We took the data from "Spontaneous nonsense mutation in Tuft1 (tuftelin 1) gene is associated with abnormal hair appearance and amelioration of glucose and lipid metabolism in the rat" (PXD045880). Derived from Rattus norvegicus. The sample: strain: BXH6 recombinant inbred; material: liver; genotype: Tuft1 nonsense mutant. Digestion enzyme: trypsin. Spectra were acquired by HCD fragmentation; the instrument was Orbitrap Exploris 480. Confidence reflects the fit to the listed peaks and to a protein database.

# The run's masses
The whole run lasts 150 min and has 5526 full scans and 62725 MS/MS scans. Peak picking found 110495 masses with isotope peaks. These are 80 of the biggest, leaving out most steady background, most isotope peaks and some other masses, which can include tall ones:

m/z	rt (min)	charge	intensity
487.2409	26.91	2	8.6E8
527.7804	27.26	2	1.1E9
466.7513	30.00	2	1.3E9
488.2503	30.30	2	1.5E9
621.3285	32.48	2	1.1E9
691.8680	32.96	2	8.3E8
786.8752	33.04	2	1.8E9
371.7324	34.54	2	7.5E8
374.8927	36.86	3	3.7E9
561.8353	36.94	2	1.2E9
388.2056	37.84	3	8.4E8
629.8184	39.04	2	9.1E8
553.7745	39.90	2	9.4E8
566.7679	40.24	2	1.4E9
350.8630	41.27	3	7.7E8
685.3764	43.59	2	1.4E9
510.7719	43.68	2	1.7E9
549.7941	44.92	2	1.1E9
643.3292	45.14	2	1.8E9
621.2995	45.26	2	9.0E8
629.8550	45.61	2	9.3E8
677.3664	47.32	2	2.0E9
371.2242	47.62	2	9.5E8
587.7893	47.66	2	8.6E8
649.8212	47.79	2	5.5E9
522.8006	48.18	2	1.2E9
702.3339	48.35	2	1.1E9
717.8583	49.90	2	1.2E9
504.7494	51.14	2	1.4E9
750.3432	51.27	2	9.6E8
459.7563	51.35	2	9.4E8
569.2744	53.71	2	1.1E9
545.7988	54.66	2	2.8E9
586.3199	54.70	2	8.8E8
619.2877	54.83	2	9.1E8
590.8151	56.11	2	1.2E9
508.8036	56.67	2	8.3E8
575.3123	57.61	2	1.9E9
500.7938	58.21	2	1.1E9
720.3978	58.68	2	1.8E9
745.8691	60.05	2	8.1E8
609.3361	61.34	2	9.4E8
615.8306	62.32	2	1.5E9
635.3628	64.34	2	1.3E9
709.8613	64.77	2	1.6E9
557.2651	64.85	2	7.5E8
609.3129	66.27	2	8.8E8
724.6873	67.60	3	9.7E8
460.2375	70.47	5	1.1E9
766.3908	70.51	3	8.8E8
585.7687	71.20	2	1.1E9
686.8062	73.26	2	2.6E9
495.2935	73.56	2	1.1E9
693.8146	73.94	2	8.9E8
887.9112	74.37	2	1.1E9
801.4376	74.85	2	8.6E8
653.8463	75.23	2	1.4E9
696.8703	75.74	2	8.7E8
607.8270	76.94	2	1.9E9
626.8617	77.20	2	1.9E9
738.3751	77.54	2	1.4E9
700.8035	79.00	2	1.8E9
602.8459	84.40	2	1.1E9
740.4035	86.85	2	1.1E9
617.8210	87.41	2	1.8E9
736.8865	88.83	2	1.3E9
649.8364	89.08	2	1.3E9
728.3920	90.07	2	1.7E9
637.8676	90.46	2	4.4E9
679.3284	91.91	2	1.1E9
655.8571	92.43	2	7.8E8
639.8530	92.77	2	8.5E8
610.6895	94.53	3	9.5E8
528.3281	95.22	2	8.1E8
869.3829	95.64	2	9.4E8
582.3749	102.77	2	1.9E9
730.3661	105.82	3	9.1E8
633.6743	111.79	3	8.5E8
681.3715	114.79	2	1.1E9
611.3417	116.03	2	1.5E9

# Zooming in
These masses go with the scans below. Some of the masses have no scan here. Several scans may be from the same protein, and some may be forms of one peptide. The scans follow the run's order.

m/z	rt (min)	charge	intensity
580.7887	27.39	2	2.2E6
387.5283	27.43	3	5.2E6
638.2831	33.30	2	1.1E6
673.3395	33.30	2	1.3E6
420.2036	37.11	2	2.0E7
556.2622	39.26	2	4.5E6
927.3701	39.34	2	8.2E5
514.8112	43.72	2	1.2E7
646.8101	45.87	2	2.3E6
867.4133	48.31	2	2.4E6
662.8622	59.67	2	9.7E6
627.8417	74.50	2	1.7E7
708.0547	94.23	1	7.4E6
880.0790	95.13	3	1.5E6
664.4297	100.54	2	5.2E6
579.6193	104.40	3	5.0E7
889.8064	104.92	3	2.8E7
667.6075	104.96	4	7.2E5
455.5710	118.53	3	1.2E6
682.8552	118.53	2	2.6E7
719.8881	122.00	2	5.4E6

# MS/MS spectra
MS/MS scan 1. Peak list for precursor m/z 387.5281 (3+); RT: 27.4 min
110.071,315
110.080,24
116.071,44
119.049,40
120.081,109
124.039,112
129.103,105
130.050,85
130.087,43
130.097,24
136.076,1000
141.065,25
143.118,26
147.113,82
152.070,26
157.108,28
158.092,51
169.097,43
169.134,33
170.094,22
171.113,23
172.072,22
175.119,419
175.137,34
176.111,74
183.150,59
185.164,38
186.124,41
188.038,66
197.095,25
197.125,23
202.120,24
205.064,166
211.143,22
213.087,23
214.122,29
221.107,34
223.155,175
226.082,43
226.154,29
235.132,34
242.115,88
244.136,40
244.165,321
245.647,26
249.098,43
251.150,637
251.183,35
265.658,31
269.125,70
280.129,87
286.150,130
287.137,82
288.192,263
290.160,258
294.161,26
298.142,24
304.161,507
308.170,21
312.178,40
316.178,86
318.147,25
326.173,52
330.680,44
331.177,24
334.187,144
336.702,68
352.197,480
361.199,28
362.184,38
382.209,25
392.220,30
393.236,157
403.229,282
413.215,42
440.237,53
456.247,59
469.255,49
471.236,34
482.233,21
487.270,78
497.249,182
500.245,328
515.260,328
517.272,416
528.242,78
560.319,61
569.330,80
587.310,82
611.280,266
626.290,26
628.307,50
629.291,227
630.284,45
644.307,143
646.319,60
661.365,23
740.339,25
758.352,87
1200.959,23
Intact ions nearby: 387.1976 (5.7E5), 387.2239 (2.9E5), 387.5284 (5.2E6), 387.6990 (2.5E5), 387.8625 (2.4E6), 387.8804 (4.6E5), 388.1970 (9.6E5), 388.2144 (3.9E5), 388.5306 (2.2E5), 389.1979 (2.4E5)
Ions assigned: 175.119 -> y1; 304.161 -> y2; 403.229 -> y3; 202.120 -> y3^2; 517.272 -> y4; 646.319 -> y5; 251.150 -> b2; 352.197 -> b3; 515.260 -> b4; 644.307 -> b5; 758.352 -> b6; 157.108 -> y1-H2O; 158.092 -> y1-NH3; 286.150 -> y2-H2O; 287.137 -> y2-NH3; 500.245 -> y4-NH3; 628.307 -> y5-H2O; 629.291 -> y5-NH3; 334.187 -> b3-H2O; 497.249 -> b4-H2O; 626.290 -> b5-H2O; 740.339 -> b6-H2O; 223.155 -> a2; 487.270 -> a4; 110.071 -> immonium H; 136.076 -> immonium Y
Proposed peptide: HLTYENVER - 99%
From: Ras-related protein Rab-11A (Rab11a, P62494) (or a close relative)

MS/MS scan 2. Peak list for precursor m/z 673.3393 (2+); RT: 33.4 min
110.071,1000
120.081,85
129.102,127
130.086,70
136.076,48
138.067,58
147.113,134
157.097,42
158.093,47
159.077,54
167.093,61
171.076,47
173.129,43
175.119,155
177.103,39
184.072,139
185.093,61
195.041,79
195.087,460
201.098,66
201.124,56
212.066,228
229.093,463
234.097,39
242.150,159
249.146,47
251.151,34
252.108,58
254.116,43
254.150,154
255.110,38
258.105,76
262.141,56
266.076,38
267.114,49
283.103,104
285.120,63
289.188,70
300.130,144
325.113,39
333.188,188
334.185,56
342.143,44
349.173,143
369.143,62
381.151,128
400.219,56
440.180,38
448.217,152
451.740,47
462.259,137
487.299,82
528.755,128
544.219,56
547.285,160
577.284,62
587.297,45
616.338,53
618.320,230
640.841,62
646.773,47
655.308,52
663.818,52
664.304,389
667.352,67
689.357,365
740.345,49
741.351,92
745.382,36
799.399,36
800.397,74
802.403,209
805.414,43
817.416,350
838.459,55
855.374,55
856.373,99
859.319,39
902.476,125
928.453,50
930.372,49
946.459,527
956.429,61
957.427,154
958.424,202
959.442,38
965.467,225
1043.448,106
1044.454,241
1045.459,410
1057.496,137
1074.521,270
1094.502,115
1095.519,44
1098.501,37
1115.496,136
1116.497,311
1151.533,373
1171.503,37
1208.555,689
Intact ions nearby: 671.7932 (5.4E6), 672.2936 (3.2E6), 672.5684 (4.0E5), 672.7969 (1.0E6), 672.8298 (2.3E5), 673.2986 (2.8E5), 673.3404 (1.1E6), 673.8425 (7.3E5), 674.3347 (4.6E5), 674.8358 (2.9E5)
Ions assigned: 175.119 -> y1; 333.188 -> y3; 448.217 -> y4; 547.285 -> y5; 618.320 -> y6; 689.357 -> y7; 817.416 -> y8; 946.459 -> y9; 1074.521 -> y10; 159.077 -> b2; 400.219 -> b4; 799.399 -> b8; 158.093 -> y1-NH3; 800.397 -> y8-NH3; 928.453 -> y9-H2O; 1057.496 -> y10-NH3; 528.755 -> y10-H2O^2; 254.150 -> b3-H2O; 242.150 -> internal AAV
Proposed peptide: ASIQEQAAVDGTR - 99%
From: Golgi membrane protein 1 (Golm1, A0ABK0M4C4)
Another precursor seems to contribute: NNASTDYDLSDK [z=2] - 147.113 -> y1; 229.093 -> b2; 262.141 -> y2; 300.130 -> b3; 349.173 -> y3; 462.259 -> y4; 577.284 -> y5; 740.345 -> y6; 855.374 -> y7; 1043.448 -> y9

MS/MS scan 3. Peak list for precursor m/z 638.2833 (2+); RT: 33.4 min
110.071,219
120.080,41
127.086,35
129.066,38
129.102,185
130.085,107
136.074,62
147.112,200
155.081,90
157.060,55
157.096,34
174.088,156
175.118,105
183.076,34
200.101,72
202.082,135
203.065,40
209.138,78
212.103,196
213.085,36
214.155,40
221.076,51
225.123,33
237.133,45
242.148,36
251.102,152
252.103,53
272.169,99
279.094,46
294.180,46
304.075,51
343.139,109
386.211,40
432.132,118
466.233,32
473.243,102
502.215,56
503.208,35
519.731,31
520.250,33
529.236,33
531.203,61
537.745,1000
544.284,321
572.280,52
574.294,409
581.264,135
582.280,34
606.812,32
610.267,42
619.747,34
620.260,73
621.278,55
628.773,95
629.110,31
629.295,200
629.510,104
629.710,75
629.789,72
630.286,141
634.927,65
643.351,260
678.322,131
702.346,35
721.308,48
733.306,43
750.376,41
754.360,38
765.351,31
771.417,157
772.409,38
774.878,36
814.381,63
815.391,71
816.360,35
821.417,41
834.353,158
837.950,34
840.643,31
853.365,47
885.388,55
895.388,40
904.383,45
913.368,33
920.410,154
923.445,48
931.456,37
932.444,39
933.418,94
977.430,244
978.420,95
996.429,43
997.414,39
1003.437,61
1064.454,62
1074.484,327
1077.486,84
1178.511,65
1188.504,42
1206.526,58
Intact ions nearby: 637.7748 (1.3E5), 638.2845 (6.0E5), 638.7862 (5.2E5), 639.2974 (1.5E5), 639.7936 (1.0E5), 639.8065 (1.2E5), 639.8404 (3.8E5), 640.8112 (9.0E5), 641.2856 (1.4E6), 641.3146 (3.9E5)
Ions assigned: 175.118 -> y1; 272.169 -> y2; 386.211 -> y3; 473.243 -> y4; 544.284 -> y5; 643.351 -> y6; 771.417 -> y7; 920.410 -> y8; 977.430 -> y9; 1074.484 -> y10; 537.745 -> y10^2; 581.264 -> y11^2; 202.082 -> b2; 529.236 -> y10-NH3^2; 174.088 -> a2; 531.203 -> internal PGC[Methylthio]QV
Proposed peptide: NSPGC[Methylthio]QVASNPR - 99%
From: 5'-3' exoribonuclease (Xrn2, A6K799)

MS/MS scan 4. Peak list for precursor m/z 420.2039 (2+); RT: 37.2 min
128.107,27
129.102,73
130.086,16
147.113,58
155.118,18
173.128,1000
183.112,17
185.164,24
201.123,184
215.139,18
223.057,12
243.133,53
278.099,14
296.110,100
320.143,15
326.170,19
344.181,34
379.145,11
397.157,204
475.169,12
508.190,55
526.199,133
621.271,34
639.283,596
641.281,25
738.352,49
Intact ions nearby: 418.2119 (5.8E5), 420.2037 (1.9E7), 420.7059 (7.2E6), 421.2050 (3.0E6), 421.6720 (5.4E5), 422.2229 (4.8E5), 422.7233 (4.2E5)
Ions assigned: 147.113 -> y1; 296.110 -> y2; 397.157 -> y3; 526.199 -> y4; 639.283 -> y5; 320.143 -> y5^2; 738.352 -> y6; 201.123 -> b2; 129.102 -> y1-H2O; 130.086 -> y1-NH3; 278.099 -> y2-H2O; 379.145 -> y3-H2O; 508.190 -> y4-H2O; 621.271 -> y5-H2O; 183.112 -> b2-H2O; 173.128 -> a2; 215.139 -> internal IE-CO; 243.133 -> internal IE; 326.170 -> internal IET-H2O; 344.181 -> internal IET
Proposed peptide: TVIETC[Methylthio]K - 99%
From: Sterol-4-alpha-carboxylate 3-dehydrogenase, decarboxylating (Nsdhl, Q5PPL3)

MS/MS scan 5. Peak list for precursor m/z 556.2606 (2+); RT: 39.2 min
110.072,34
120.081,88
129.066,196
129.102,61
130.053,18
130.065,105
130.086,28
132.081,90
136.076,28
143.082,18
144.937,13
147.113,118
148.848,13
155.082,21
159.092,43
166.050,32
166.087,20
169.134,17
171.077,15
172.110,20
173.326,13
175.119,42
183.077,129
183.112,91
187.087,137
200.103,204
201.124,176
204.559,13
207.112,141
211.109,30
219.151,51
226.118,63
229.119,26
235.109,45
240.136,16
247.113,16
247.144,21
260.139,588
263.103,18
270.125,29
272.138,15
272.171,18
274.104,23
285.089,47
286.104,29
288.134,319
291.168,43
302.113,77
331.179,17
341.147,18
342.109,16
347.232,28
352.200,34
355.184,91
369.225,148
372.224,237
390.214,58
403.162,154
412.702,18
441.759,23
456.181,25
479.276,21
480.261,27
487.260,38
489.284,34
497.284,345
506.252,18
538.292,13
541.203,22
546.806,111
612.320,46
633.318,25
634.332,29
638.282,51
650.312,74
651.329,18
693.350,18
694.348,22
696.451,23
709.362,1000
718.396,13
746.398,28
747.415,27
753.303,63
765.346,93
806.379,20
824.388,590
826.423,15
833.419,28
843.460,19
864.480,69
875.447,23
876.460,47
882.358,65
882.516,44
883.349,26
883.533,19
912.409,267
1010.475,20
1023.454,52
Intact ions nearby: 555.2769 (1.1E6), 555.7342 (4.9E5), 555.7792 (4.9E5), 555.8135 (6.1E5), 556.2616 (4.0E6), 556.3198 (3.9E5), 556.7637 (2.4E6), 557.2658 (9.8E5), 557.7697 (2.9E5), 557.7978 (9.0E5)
Ions assigned: 175.119 -> y1; 272.171 -> y2; 369.225 -> y3; 497.284 -> y4; 612.320 -> y5; 709.362 -> y6; 355.184 -> y6^2; 824.388 -> y7; 412.702 -> y7^2; 1010.475 -> y8; 288.134 -> b2; 403.162 -> b3; 352.200 -> y3-NH3; 479.276 -> y4-H2O; 480.261 -> y4-NH3; 806.379 -> y7-H2O; 270.125 -> b2-H2O; 260.139 -> a2; 226.118 -> internal QP; 302.113 -> internal WD; 341.147 -> internal PDQ; 159.092 -> immonium W
Proposed peptide: TWDPDQPPR - 99%
From: Cytochrome P450 2D3 (Cyp2d3, P12938)

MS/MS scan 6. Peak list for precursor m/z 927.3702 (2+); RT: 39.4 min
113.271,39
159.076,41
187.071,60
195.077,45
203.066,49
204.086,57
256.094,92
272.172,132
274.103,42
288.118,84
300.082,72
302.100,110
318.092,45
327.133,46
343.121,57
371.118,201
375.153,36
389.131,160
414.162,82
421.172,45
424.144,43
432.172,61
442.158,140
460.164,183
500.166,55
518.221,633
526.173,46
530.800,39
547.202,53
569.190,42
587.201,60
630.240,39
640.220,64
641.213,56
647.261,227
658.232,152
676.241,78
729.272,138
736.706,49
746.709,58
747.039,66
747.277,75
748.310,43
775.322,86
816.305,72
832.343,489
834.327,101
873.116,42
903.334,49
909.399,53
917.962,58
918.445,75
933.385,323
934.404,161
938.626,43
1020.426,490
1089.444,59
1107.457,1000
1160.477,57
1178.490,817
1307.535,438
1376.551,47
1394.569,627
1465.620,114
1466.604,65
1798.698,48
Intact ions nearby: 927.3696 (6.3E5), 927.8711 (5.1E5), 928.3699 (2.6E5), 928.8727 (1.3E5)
Ions assigned: 272.172 -> y2; 421.172 -> y3; 518.221 -> y4; 647.261 -> y5; 775.322 -> y6; 832.343 -> y7; 933.385 -> y8; 1020.426 -> y9; 1107.457 -> y10; 1178.490 -> y11; 1307.535 -> y12; 1394.569 -> y13; 1465.620 -> y14; 187.071 -> b2; 302.100 -> b3; 389.131 -> b4; 460.164 -> b5; 547.202 -> b6; 676.241 -> b7; 747.277 -> b8; 630.240 -> y5-NH3; 1089.444 -> y10-H2O; 1160.477 -> y11-H2O; 1376.551 -> y13-H2O; 371.118 -> b4-H2O; 442.158 -> b5-H2O; 658.232 -> b7-H2O; 729.272 -> b8-H2O; 816.305 -> b9-H2O; 903.334 -> b10-H2O; 159.076 -> a2; 274.103 -> a3; 432.172 -> a5; 203.066 -> internal DS; 288.118 -> internal ASE; 300.082 -> internal DDS-H2O; 318.092 -> internal DDS; 375.153 -> internal SASE
Proposed peptide: ADDSASEASSTGQEPC[Methylthio]PR - 99%
From: Kelch domain containing 4 (Klhdc4, D3ZU48)

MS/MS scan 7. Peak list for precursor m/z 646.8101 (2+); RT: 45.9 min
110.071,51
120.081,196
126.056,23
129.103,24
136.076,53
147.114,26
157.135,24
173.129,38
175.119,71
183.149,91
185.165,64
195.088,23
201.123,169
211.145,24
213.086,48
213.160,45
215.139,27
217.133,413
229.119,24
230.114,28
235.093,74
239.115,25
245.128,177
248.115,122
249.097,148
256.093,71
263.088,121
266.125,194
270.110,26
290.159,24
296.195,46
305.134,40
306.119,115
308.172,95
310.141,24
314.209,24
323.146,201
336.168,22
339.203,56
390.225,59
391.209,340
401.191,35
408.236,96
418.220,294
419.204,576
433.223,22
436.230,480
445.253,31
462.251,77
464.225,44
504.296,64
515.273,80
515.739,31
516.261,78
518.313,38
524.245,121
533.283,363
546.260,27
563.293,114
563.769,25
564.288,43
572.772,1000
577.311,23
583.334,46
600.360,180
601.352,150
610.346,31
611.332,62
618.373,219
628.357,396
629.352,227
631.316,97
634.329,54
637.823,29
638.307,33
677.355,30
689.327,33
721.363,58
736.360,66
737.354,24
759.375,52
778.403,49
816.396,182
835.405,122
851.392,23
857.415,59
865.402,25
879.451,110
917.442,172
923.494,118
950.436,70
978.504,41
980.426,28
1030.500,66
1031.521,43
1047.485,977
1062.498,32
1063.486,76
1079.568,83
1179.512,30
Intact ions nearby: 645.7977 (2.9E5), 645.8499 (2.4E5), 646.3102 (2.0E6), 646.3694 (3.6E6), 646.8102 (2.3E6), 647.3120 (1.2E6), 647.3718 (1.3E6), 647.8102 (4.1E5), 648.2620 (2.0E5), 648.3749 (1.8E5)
Ions assigned: 175.119 -> y1; 445.253 -> y4; 631.316 -> y6; 759.375 -> y7; 816.396 -> y8; 917.442 -> y9; 263.088 -> b2; 235.093 -> a2
Proposed peptide: LC[Methylthio]LTGQGEAAQR - 90%
From: 4-hydroxy-2-oxoglutarate aldolase, mitochondrial (Hoga1, A6JHA2)
Another precursor seems to contribute: FPPDNSAPYGAR [z=2] - 245.128 -> b2; 563.293 -> y5; 634.329 -> y6; 721.363 -> y7; 835.405 -> y8; 950.436 -> y9; 1047.485 -> y10

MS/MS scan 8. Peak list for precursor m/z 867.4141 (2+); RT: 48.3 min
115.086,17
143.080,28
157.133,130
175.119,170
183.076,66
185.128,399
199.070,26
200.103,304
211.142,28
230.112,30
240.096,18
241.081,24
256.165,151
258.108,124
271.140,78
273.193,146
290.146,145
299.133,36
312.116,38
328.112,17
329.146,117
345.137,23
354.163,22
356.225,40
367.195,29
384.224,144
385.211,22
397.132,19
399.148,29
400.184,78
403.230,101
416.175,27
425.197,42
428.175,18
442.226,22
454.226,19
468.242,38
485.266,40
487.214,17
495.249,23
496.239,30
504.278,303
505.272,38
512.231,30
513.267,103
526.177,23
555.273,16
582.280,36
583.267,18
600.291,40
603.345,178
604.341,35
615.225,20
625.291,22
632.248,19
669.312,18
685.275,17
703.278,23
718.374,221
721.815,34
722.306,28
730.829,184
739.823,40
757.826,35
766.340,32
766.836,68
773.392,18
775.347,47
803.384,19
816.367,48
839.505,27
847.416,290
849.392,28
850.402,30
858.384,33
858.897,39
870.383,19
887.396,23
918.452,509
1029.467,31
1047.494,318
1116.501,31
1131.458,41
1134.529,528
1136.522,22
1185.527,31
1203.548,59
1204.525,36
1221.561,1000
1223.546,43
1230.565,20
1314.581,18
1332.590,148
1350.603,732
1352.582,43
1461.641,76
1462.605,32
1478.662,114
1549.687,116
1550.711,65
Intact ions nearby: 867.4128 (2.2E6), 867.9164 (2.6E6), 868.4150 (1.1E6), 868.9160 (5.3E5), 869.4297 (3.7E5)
Ions assigned: 175.119 -> y1; 290.146 -> y2; 403.230 -> y3; 504.278 -> y4; 603.345 -> y5; 718.374 -> y6; 847.416 -> y7; 918.452 -> y8; 1047.494 -> y9; 1134.529 -> y10; 1221.561 -> y11; 1350.603 -> y12; 1478.662 -> y13; 1549.687 -> y14; 775.347 -> y14^2; 185.128 -> b2; 256.165 -> b3; 384.224 -> b4; 513.267 -> b5; 816.367 -> b8; 1203.548 -> y11-H2O; 1204.525 -> y11-NH3; 1332.590 -> y12-H2O; 1461.641 -> y13-NH3; 730.829 -> y13-H2O^2; 766.340 -> y14-H2O^2; 766.836 -> y14-NH3^2; 367.195 -> b4-NH3; 496.239 -> b5-NH3; 583.267 -> b6-NH3; 870.383 -> b9-NH3; 1314.581 -> b13-NH3; 157.133 -> a2; 858.897 -> prec-NH3^2; 115.086 -> internal AA-CO; 143.080 -> internal AA; 200.103 -> internal AQ; 230.112 -> internal QE-CO; 240.096 -> internal QE-H2O; 258.108 -> internal QE; 271.140 -> internal AAQ; 329.146 -> internal AQE; 345.137 -> internal QES; 400.184 -> internal AAQE; 416.175 -> internal AQES
Proposed peptide: LAAQESSEAEDVTIDR - 99%
From: WASH complex subunit 2 (Washc2, Q80X08)

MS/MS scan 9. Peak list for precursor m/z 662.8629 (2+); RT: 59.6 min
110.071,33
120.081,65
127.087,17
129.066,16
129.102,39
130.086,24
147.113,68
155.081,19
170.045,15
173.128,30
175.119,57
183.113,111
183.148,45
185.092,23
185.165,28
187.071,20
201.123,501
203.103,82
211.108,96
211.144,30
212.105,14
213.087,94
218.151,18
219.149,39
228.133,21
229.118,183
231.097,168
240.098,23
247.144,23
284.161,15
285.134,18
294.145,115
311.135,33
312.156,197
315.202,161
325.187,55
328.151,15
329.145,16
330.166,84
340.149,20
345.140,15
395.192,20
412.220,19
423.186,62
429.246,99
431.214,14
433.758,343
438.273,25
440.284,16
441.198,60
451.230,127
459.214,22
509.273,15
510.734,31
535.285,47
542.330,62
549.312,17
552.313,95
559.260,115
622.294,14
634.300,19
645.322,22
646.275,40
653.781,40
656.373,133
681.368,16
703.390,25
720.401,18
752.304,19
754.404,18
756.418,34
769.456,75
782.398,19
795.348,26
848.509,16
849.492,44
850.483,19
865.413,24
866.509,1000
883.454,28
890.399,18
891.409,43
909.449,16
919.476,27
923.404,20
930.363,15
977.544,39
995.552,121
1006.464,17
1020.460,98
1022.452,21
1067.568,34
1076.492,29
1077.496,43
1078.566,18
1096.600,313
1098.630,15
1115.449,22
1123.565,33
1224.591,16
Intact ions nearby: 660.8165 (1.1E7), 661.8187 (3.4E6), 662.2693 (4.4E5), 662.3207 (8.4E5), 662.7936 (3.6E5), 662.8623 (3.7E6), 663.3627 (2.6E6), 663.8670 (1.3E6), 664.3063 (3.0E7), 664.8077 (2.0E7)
Ions assigned: 147.113 -> y1; 218.151 -> y2; 315.202 -> y3; 429.246 -> y4; 542.330 -> y5; 656.373 -> y6; 769.456 -> y7; 866.509 -> y8; 433.758 -> y8^2; 995.552 -> y9; 1096.600 -> y10; 229.118 -> b2; 330.166 -> b3; 459.214 -> b4; 129.102 -> y1-H2O; 130.086 -> y1-NH3; 412.220 -> y4-NH3; 977.544 -> y9-H2O; 211.108 -> b2-H2O; 312.156 -> b3-H2O; 441.198 -> b4-H2O; 201.123 -> a2; 431.214 -> a4; 183.148 -> internal PL-CO; 203.103 -> internal TE-CO; 211.144 -> internal PL; 212.105 -> internal NP; 213.087 -> internal TE-H2O; 228.133 -> internal LN; 231.097 -> internal TE; 325.187 -> internal PLN; 328.151 -> internal TEP; 438.273 -> internal PLNL; 552.313 -> internal PLNLN
Proposed peptide: EVTEPLNLNPAK - 99%
From: N-acylneuraminate cytidylyltransferase (Cmas, F7F0E0)

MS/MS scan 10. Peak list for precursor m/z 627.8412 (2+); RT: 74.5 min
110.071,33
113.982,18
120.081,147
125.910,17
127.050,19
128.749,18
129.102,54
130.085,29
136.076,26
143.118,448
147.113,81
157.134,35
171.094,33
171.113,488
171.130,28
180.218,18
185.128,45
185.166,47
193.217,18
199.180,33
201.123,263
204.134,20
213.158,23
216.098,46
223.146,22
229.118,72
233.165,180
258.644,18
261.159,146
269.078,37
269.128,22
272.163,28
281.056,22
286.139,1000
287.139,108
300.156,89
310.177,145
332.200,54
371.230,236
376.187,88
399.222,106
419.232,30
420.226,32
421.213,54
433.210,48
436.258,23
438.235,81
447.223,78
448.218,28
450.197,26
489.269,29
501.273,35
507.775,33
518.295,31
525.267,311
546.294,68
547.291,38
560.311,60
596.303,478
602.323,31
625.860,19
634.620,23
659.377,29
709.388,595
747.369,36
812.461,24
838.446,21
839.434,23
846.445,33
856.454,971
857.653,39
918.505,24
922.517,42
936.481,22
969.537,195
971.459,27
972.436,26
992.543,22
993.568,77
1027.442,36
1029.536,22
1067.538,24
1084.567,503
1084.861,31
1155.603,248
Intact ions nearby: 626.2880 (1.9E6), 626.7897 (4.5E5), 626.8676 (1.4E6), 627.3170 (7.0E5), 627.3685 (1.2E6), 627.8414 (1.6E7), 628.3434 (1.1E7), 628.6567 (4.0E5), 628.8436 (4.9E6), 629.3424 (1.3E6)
Ions assigned: 147.113 -> y1; 310.177 -> y2; 438.235 -> y3; 525.267 -> y4; 596.303 -> y5; 709.388 -> y6; 856.454 -> y7; 969.537 -> y8; 1084.567 -> y9; 1155.603 -> y10; 171.113 -> b2; 286.139 -> b3; 399.222 -> b4; 546.294 -> b5; 659.377 -> b6; 129.102 -> y1-H2O; 130.085 -> y1-NH3; 420.226 -> y3-H2O; 838.446 -> y7-H2O; 839.434 -> y7-NH3; 1067.538 -> y9-NH3; 143.118 -> a2; 371.230 -> a4; 518.295 -> a5; 157.134 -> internal LA-CO; 185.128 -> internal LA; 201.123 -> internal DI-CO; 216.098 -> internal SQ; 229.118 -> internal DI; 233.165 -> internal IF-CO; 261.159 -> internal IF; 272.163 -> internal LAS; 300.156 -> internal ADI; 332.200 -> internal FLA; 376.187 -> internal DIF; 419.232 -> internal FLAS; 447.223 -> internal ADIF; 450.197 -> internal ASQY; 489.269 -> internal DIFL; 120.081 -> immonium F; 136.076 -> immonium Y
Proposed peptide: VADIFLASQYK - 99%
From: Phospholipase B-like 1 (Plbd1, Q5U2V4)

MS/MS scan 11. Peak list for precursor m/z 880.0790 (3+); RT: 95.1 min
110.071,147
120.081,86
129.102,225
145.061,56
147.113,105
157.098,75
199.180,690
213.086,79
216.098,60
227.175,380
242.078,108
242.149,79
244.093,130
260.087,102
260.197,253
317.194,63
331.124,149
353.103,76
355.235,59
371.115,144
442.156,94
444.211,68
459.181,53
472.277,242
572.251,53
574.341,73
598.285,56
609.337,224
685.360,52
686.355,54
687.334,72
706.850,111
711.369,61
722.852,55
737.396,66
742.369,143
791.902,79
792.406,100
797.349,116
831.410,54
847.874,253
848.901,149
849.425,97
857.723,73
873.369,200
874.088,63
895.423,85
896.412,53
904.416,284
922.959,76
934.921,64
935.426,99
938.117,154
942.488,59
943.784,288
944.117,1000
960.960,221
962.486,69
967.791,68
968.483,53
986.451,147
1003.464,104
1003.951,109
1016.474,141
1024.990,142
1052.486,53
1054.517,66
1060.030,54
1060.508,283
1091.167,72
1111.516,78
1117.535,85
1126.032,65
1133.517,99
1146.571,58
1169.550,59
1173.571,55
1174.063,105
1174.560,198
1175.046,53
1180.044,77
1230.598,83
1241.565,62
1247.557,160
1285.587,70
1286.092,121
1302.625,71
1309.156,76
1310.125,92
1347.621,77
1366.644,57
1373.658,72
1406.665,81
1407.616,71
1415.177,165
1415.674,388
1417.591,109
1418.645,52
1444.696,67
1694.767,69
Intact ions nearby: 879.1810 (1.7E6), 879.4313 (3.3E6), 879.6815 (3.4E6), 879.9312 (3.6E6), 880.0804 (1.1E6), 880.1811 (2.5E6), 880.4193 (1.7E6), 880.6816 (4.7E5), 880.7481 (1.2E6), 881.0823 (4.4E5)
Ions assigned: 317.194 -> y3; 737.396 -> y7; 1117.535 -> y10; 1174.560 -> y11; 1302.625 -> y12; 1373.658 -> y13; 687.334 -> y13^2; 1444.696 -> y14; 722.852 -> y14^2; 797.349 -> y15^2; 847.874 -> y16^2; 904.416 -> y17^2; 960.960 -> y18^2; 1024.990 -> y19^2; 1060.508 -> y20^2; 1126.032 -> y21^2; 1169.550 -> y22^2; 1241.565 -> y24^2; 157.098 -> b2; 831.410 -> b9; 1285.587 -> y12-NH3; 1016.474 -> y19-NH3^2; 572.251 -> b7-H2O; 1247.557 -> b13-H2O; 129.102 -> a2; 242.149 -> internal VAA; 355.235 -> internal QLL; 110.071 -> immonium H
Proposed peptide: GVGSSMAQLLTC[Methylthio]AAQGNEHYTGVAAR - 99%
From: Talin 2 (Tln2, D3ZA84)

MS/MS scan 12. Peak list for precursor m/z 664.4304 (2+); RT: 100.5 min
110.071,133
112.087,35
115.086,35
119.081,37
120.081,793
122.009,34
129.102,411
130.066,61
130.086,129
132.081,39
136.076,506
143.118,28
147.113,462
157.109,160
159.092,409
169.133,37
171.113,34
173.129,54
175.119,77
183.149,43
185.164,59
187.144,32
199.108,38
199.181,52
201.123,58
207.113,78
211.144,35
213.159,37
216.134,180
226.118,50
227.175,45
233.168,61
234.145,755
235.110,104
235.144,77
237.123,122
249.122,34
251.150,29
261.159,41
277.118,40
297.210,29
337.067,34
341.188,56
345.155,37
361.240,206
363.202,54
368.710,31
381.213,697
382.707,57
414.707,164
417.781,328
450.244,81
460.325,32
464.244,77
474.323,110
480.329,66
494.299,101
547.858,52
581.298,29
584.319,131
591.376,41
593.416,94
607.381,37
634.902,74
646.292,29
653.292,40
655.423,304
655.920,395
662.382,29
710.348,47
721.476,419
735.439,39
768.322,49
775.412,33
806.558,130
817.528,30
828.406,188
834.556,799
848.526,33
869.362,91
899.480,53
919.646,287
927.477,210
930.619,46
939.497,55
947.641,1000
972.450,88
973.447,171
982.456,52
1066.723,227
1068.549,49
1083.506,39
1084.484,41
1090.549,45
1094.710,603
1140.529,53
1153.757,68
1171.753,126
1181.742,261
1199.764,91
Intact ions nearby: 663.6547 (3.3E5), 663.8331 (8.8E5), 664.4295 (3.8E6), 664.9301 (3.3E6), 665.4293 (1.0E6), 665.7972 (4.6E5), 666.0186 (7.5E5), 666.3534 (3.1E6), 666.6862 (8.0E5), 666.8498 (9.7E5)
Ions assigned: 147.113 -> y1; 234.145 -> y2; 381.213 -> y3; 494.299 -> y4; 607.381 -> y5; 735.439 -> y6; 848.526 -> y7; 1171.753 -> y10; 480.329 -> b4; 593.416 -> b5; 297.210 -> b5^2; 721.476 -> b6; 361.240 -> b6^2; 834.556 -> b7; 417.781 -> b7^2; 947.641 -> b8; 474.323 -> b8^2; 1094.710 -> b9; 547.858 -> b9^2; 1181.742 -> b10; 591.376 -> b10^2; 129.102 -> y1-H2O; 130.086 -> y1-NH3; 216.134 -> y2-H2O; 363.202 -> y3-H2O; 817.528 -> b7-NH3; 930.619 -> b8-NH3; 806.558 -> a7; 919.646 -> a8; 655.423 -> prec-H2O^2; 655.920 -> prec-NH3^2; 183.149 -> internal PL-CO; 199.181 -> internal LI-CO; 207.113 -> internal FS-CO; 211.144 -> internal PL; 227.175 -> internal LI; 235.110 -> internal FS; 261.159 -> internal IF; 112.087 -> immonium R-NH3; 120.081 -> immonium F
Proposed peptide: RPLILQLIFSK - 99%
From: Dynamin-2 (Dnm2, P39052)

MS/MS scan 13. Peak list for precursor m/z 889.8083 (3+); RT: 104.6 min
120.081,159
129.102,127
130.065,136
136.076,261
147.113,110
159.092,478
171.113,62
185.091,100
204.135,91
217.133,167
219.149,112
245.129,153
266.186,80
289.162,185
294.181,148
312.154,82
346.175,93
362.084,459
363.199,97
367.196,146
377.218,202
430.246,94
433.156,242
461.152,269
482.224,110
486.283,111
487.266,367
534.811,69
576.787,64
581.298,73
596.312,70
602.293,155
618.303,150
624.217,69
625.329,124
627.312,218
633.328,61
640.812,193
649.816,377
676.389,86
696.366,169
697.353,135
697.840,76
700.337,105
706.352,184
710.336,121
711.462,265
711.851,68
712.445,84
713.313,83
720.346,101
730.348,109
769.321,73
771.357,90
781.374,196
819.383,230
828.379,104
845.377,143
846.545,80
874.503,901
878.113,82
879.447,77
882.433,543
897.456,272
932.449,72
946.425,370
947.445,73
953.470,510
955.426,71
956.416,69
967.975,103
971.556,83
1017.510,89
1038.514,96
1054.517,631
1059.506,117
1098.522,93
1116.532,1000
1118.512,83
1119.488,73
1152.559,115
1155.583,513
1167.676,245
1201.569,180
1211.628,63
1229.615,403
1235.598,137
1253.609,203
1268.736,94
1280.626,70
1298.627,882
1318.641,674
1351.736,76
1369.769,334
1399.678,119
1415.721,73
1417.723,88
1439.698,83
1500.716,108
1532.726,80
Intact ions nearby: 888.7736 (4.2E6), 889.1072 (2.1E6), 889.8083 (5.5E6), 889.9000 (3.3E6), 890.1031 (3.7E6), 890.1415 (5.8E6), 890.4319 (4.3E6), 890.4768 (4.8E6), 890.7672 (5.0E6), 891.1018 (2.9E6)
Ions assigned: 147.113 -> y1; 204.135 -> y2; 367.196 -> y3; 482.224 -> y4; 581.298 -> y5; 710.336 -> y6; 781.374 -> y7; 882.433 -> y8; 953.470 -> y9; 1054.517 -> y10; 1201.569 -> y11; 1298.627 -> y12; 649.816 -> y12^2; 1399.678 -> y13; 700.337 -> y13^2; 1500.716 -> y14; 897.456 -> y17^2; 874.503 -> b8; 971.556 -> b9; 486.283 -> b9^2; 534.811 -> b10^2; 1167.676 -> b11; 1268.736 -> b12; 1369.769 -> b13; 129.102 -> y1-H2O; 1280.626 -> y12-H2O; 640.812 -> y12-H2O^2; 676.389 -> b13-H2O^2; 294.181 -> internal PPV; 346.175 -> internal TPF; 120.081 -> immonium F; 136.076 -> immonium Y
Proposed peptide: KIDIAGIYPPVTTPFTATAEVDYGK - 99%
From: 4-hydroxy-2-oxoglutarate aldolase, mitochondrial (Hoga1, A6JHA2)

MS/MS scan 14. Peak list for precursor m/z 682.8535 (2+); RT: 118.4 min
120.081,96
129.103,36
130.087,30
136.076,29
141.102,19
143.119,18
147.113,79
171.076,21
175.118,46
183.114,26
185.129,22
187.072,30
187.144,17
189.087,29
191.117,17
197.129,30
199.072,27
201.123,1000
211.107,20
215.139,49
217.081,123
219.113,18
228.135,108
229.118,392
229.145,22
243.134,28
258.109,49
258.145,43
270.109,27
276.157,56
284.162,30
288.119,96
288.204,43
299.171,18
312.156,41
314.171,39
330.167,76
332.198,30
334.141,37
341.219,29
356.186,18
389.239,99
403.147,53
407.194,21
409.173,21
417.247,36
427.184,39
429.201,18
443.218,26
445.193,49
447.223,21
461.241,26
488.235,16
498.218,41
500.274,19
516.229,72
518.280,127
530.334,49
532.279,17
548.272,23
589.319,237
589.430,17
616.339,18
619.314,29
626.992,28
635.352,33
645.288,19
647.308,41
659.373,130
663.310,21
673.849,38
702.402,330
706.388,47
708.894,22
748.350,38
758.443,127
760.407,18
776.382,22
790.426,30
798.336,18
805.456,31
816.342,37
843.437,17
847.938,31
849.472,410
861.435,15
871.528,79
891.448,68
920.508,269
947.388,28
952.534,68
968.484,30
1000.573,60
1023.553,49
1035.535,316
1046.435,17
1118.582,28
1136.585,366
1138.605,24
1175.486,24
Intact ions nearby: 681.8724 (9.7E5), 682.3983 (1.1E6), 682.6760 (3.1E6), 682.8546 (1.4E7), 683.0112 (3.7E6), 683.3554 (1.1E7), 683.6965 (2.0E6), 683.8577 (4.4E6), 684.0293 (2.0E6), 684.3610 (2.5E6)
Ions assigned: 147.113 -> y1; 276.157 -> y2; 389.239 -> y3; 518.280 -> y4; 589.319 -> y5; 702.402 -> y6; 849.472 -> y7; 920.508 -> y8; 1035.535 -> y9; 1136.585 -> y10; 229.118 -> b2; 330.167 -> b3; 445.193 -> b4; 516.229 -> b5; 776.382 -> b7; 129.103 -> y1-H2O; 130.087 -> y1-NH3; 258.145 -> y2-H2O; 500.274 -> y4-H2O; 1118.582 -> y10-H2O; 616.339 -> y11-H2O^2; 211.107 -> b2-H2O; 312.156 -> b3-H2O; 427.184 -> b4-H2O; 498.218 -> b5-H2O; 645.288 -> b6-H2O; 201.123 -> a2; 488.235 -> a5; 673.849 -> prec-H2O^2; 185.129 -> internal LA; 187.072 -> internal DA; 187.144 -> internal LT-CO; 189.087 -> internal TD-CO; 191.117 -> internal AF-CO; 197.129 -> internal LT-H2O; 199.072 -> internal TD-H2O; 215.139 -> internal LT; 217.081 -> internal TD; 219.113 -> internal AF; 243.134 -> internal EI; 270.109 -> internal TDA-H2O; 288.119 -> internal TDA; 314.171 -> internal LAE; 332.198 -> internal AFL; 334.141 -> internal DAF; 447.223 -> internal DAFL; 461.241 -> internal FLAE; 120.081 -> immonium F
Proposed peptide: DLTDAFLAEIEK - 99%
From: Cytochrome P450 2D3 (Cyp2d3, P12938)

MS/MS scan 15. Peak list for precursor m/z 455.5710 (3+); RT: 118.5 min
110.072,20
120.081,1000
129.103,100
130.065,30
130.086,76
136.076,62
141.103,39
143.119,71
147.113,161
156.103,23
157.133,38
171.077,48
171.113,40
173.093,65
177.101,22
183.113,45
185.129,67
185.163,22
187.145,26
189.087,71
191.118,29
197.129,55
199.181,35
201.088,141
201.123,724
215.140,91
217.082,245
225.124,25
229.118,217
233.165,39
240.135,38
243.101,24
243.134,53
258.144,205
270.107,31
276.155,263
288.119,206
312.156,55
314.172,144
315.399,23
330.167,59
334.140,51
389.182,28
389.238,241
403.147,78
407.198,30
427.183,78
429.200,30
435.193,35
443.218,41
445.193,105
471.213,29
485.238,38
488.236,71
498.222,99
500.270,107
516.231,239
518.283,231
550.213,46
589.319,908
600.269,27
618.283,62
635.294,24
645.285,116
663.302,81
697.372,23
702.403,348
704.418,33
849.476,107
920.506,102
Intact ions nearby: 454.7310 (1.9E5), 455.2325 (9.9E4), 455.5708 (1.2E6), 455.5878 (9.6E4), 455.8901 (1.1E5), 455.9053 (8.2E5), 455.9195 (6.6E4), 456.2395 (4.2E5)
The same neutral mass as scan 14, at another charge and at about the same time. Shared peaks include that scan's y1, y2, y3, y4, y5, y6, y7 and y8.
Ions assigned: 147.113 -> y1; 276.155 -> y2; 389.238 -> y3; 518.283 -> y4; 589.319 -> y5; 702.403 -> y6; 849.476 -> y7; 920.506 -> y8; 229.118 -> b2; 330.167 -> b3; 445.193 -> b4; 516.231 -> b5; 663.302 -> b6; 129.103 -> y1-H2O; 130.086 -> y1-NH3; 258.144 -> y2-H2O; 500.270 -> y4-H2O; 312.156 -> b3-H2O; 427.183 -> b4-H2O; 498.222 -> b5-H2O; 645.285 -> b6-H2O; 201.123 -> a2; 488.236 -> a5; 157.133 -> internal LA-CO; 173.093 -> internal AE-CO; 185.129 -> internal LA; 187.145 -> internal LT-CO; 189.087 -> internal TD-CO; 197.129 -> internal LT-H2O; 201.088 -> internal AE; 215.140 -> internal LT; 217.082 -> internal TD; 225.124 -> internal EI-H2O; 243.134 -> internal EI; 270.107 -> internal TDA-H2O; 288.119 -> internal TDA; 314.172 -> internal LAE; 334.140 -> internal DAF; 120.081 -> immonium F
Proposed peptide: DLTDAFLAEIEK - 99%
From: Cytochrome P450 2D3 (Cyp2d3, P12938)

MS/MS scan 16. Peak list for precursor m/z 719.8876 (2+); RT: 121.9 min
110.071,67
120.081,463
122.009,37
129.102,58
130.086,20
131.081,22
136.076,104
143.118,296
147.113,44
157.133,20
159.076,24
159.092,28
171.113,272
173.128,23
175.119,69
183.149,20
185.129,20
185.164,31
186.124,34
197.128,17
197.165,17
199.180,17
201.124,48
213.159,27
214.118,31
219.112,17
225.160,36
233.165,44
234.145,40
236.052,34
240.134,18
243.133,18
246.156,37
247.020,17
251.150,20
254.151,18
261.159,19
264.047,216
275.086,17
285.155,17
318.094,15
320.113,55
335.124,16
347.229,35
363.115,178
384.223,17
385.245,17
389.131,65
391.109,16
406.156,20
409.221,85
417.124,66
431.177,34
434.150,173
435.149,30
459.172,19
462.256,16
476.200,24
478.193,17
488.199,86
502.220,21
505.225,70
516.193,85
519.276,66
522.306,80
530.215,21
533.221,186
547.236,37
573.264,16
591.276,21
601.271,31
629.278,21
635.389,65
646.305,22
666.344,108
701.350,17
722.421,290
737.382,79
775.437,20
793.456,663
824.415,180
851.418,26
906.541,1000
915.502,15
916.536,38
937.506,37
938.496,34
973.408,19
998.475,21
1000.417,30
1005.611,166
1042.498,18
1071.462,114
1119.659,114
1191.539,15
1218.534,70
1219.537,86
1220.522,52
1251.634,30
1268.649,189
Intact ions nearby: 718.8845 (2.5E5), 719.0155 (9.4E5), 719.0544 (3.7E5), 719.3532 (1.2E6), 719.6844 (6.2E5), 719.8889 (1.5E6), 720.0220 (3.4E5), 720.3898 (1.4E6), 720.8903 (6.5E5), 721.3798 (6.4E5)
Ions assigned: 175.119 -> y1; 246.156 -> y2; 409.221 -> y3; 522.306 -> y4; 635.389 -> y5; 722.421 -> y6; 793.456 -> y7; 906.541 -> y8; 1005.611 -> y9; 1119.659 -> y10; 1268.649 -> y11; 171.113 -> b2; 320.113 -> b3; 434.150 -> b4; 533.221 -> b5; 646.305 -> b6; 1251.634 -> y11-NH3; 417.124 -> b4-NH3; 516.193 -> b5-NH3; 629.278 -> b6-NH3; 143.118 -> a2; 406.156 -> a4; 505.225 -> a5; 131.081 -> internal AS-CO; 157.133 -> internal IA-CO; 159.076 -> internal AS; 173.128 -> internal SL-CO; 185.129 -> internal IA; 185.164 -> internal VI-CO; 186.124 -> internal NV-CO; 201.124 -> internal SL; 213.159 -> internal VI; 214.118 -> internal NV; 236.052 -> internal C[Methylthio]N-CO; 264.047 -> internal C[Methylthio]N; 363.115 -> internal VC[Methylthio]N; 385.245 -> internal IASL; 476.200 -> internal C[Methylthio]NVI; 136.076 -> immonium Y
Proposed peptide: AVC[Methylthio]NVIASLIYAR - 90%
From: Cytochrome P450 2D3 (Cyp2d3, P12938)

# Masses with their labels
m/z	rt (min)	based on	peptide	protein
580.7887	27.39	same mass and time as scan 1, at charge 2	HLTYENVER	Rab11a (or a close relative)
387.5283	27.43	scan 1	HLTYENVER	Rab11a (or a close relative)
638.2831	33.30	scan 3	NSPGC[Methylthio]QVASNPR	Xrn2
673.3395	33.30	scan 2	ASIQEQAAVDGTR	Golm1
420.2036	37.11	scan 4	TVIETC[Methylthio]K	Nsdhl
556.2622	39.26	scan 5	TWDPDQPPR	Cyp2d3
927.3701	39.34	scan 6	ADDSASEASSTGQEPC[Methylthio]PR	Klhdc4
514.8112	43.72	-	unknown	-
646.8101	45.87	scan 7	LC[Methylthio]LTGQGEAAQR	Hoga1
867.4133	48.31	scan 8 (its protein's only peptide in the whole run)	LAAQESSEAEDVTIDR	Washc2 (rests on one peptide)
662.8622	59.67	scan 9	EVTEPLNLNPAK	Cmas
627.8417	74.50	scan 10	VADIFLASQYK	Plbd1
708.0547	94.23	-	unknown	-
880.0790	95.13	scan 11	GVGSSMAQLLTC[Methylthio]AAQGNEHYTGVAAR	Tln2
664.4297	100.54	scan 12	RPLILQLIFSK	Dnm2
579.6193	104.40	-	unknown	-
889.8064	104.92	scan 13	KIDIAGIYPPVTTPFTATAEVDYGK	Hoga1
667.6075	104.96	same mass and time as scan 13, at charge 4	KIDIAGIYPPVTTPFTATAEVDYGK	Hoga1
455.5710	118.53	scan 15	DLTDAFLAEIEK	Cyp2d3
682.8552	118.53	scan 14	DLTDAFLAEIEK	Cyp2d3
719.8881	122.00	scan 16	AVC[Methylthio]NVIASLIYAR	Cyp2d3

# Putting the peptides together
- Scans 5, 14, 15 and 16: 3 peptides of Cytochrome P450 2D3 (Cyp2d3, P12938). These scans cover residues 184-196 and 264-284 of its 500 residues.
- Scans 7 and 13: 2 peptides of 4-hydroxy-2-oxoglutarate aldolase, mitochondrial (Hoga1, A6JHA2). These scans cover residues 26-50 and 250-261 of its 321 residues.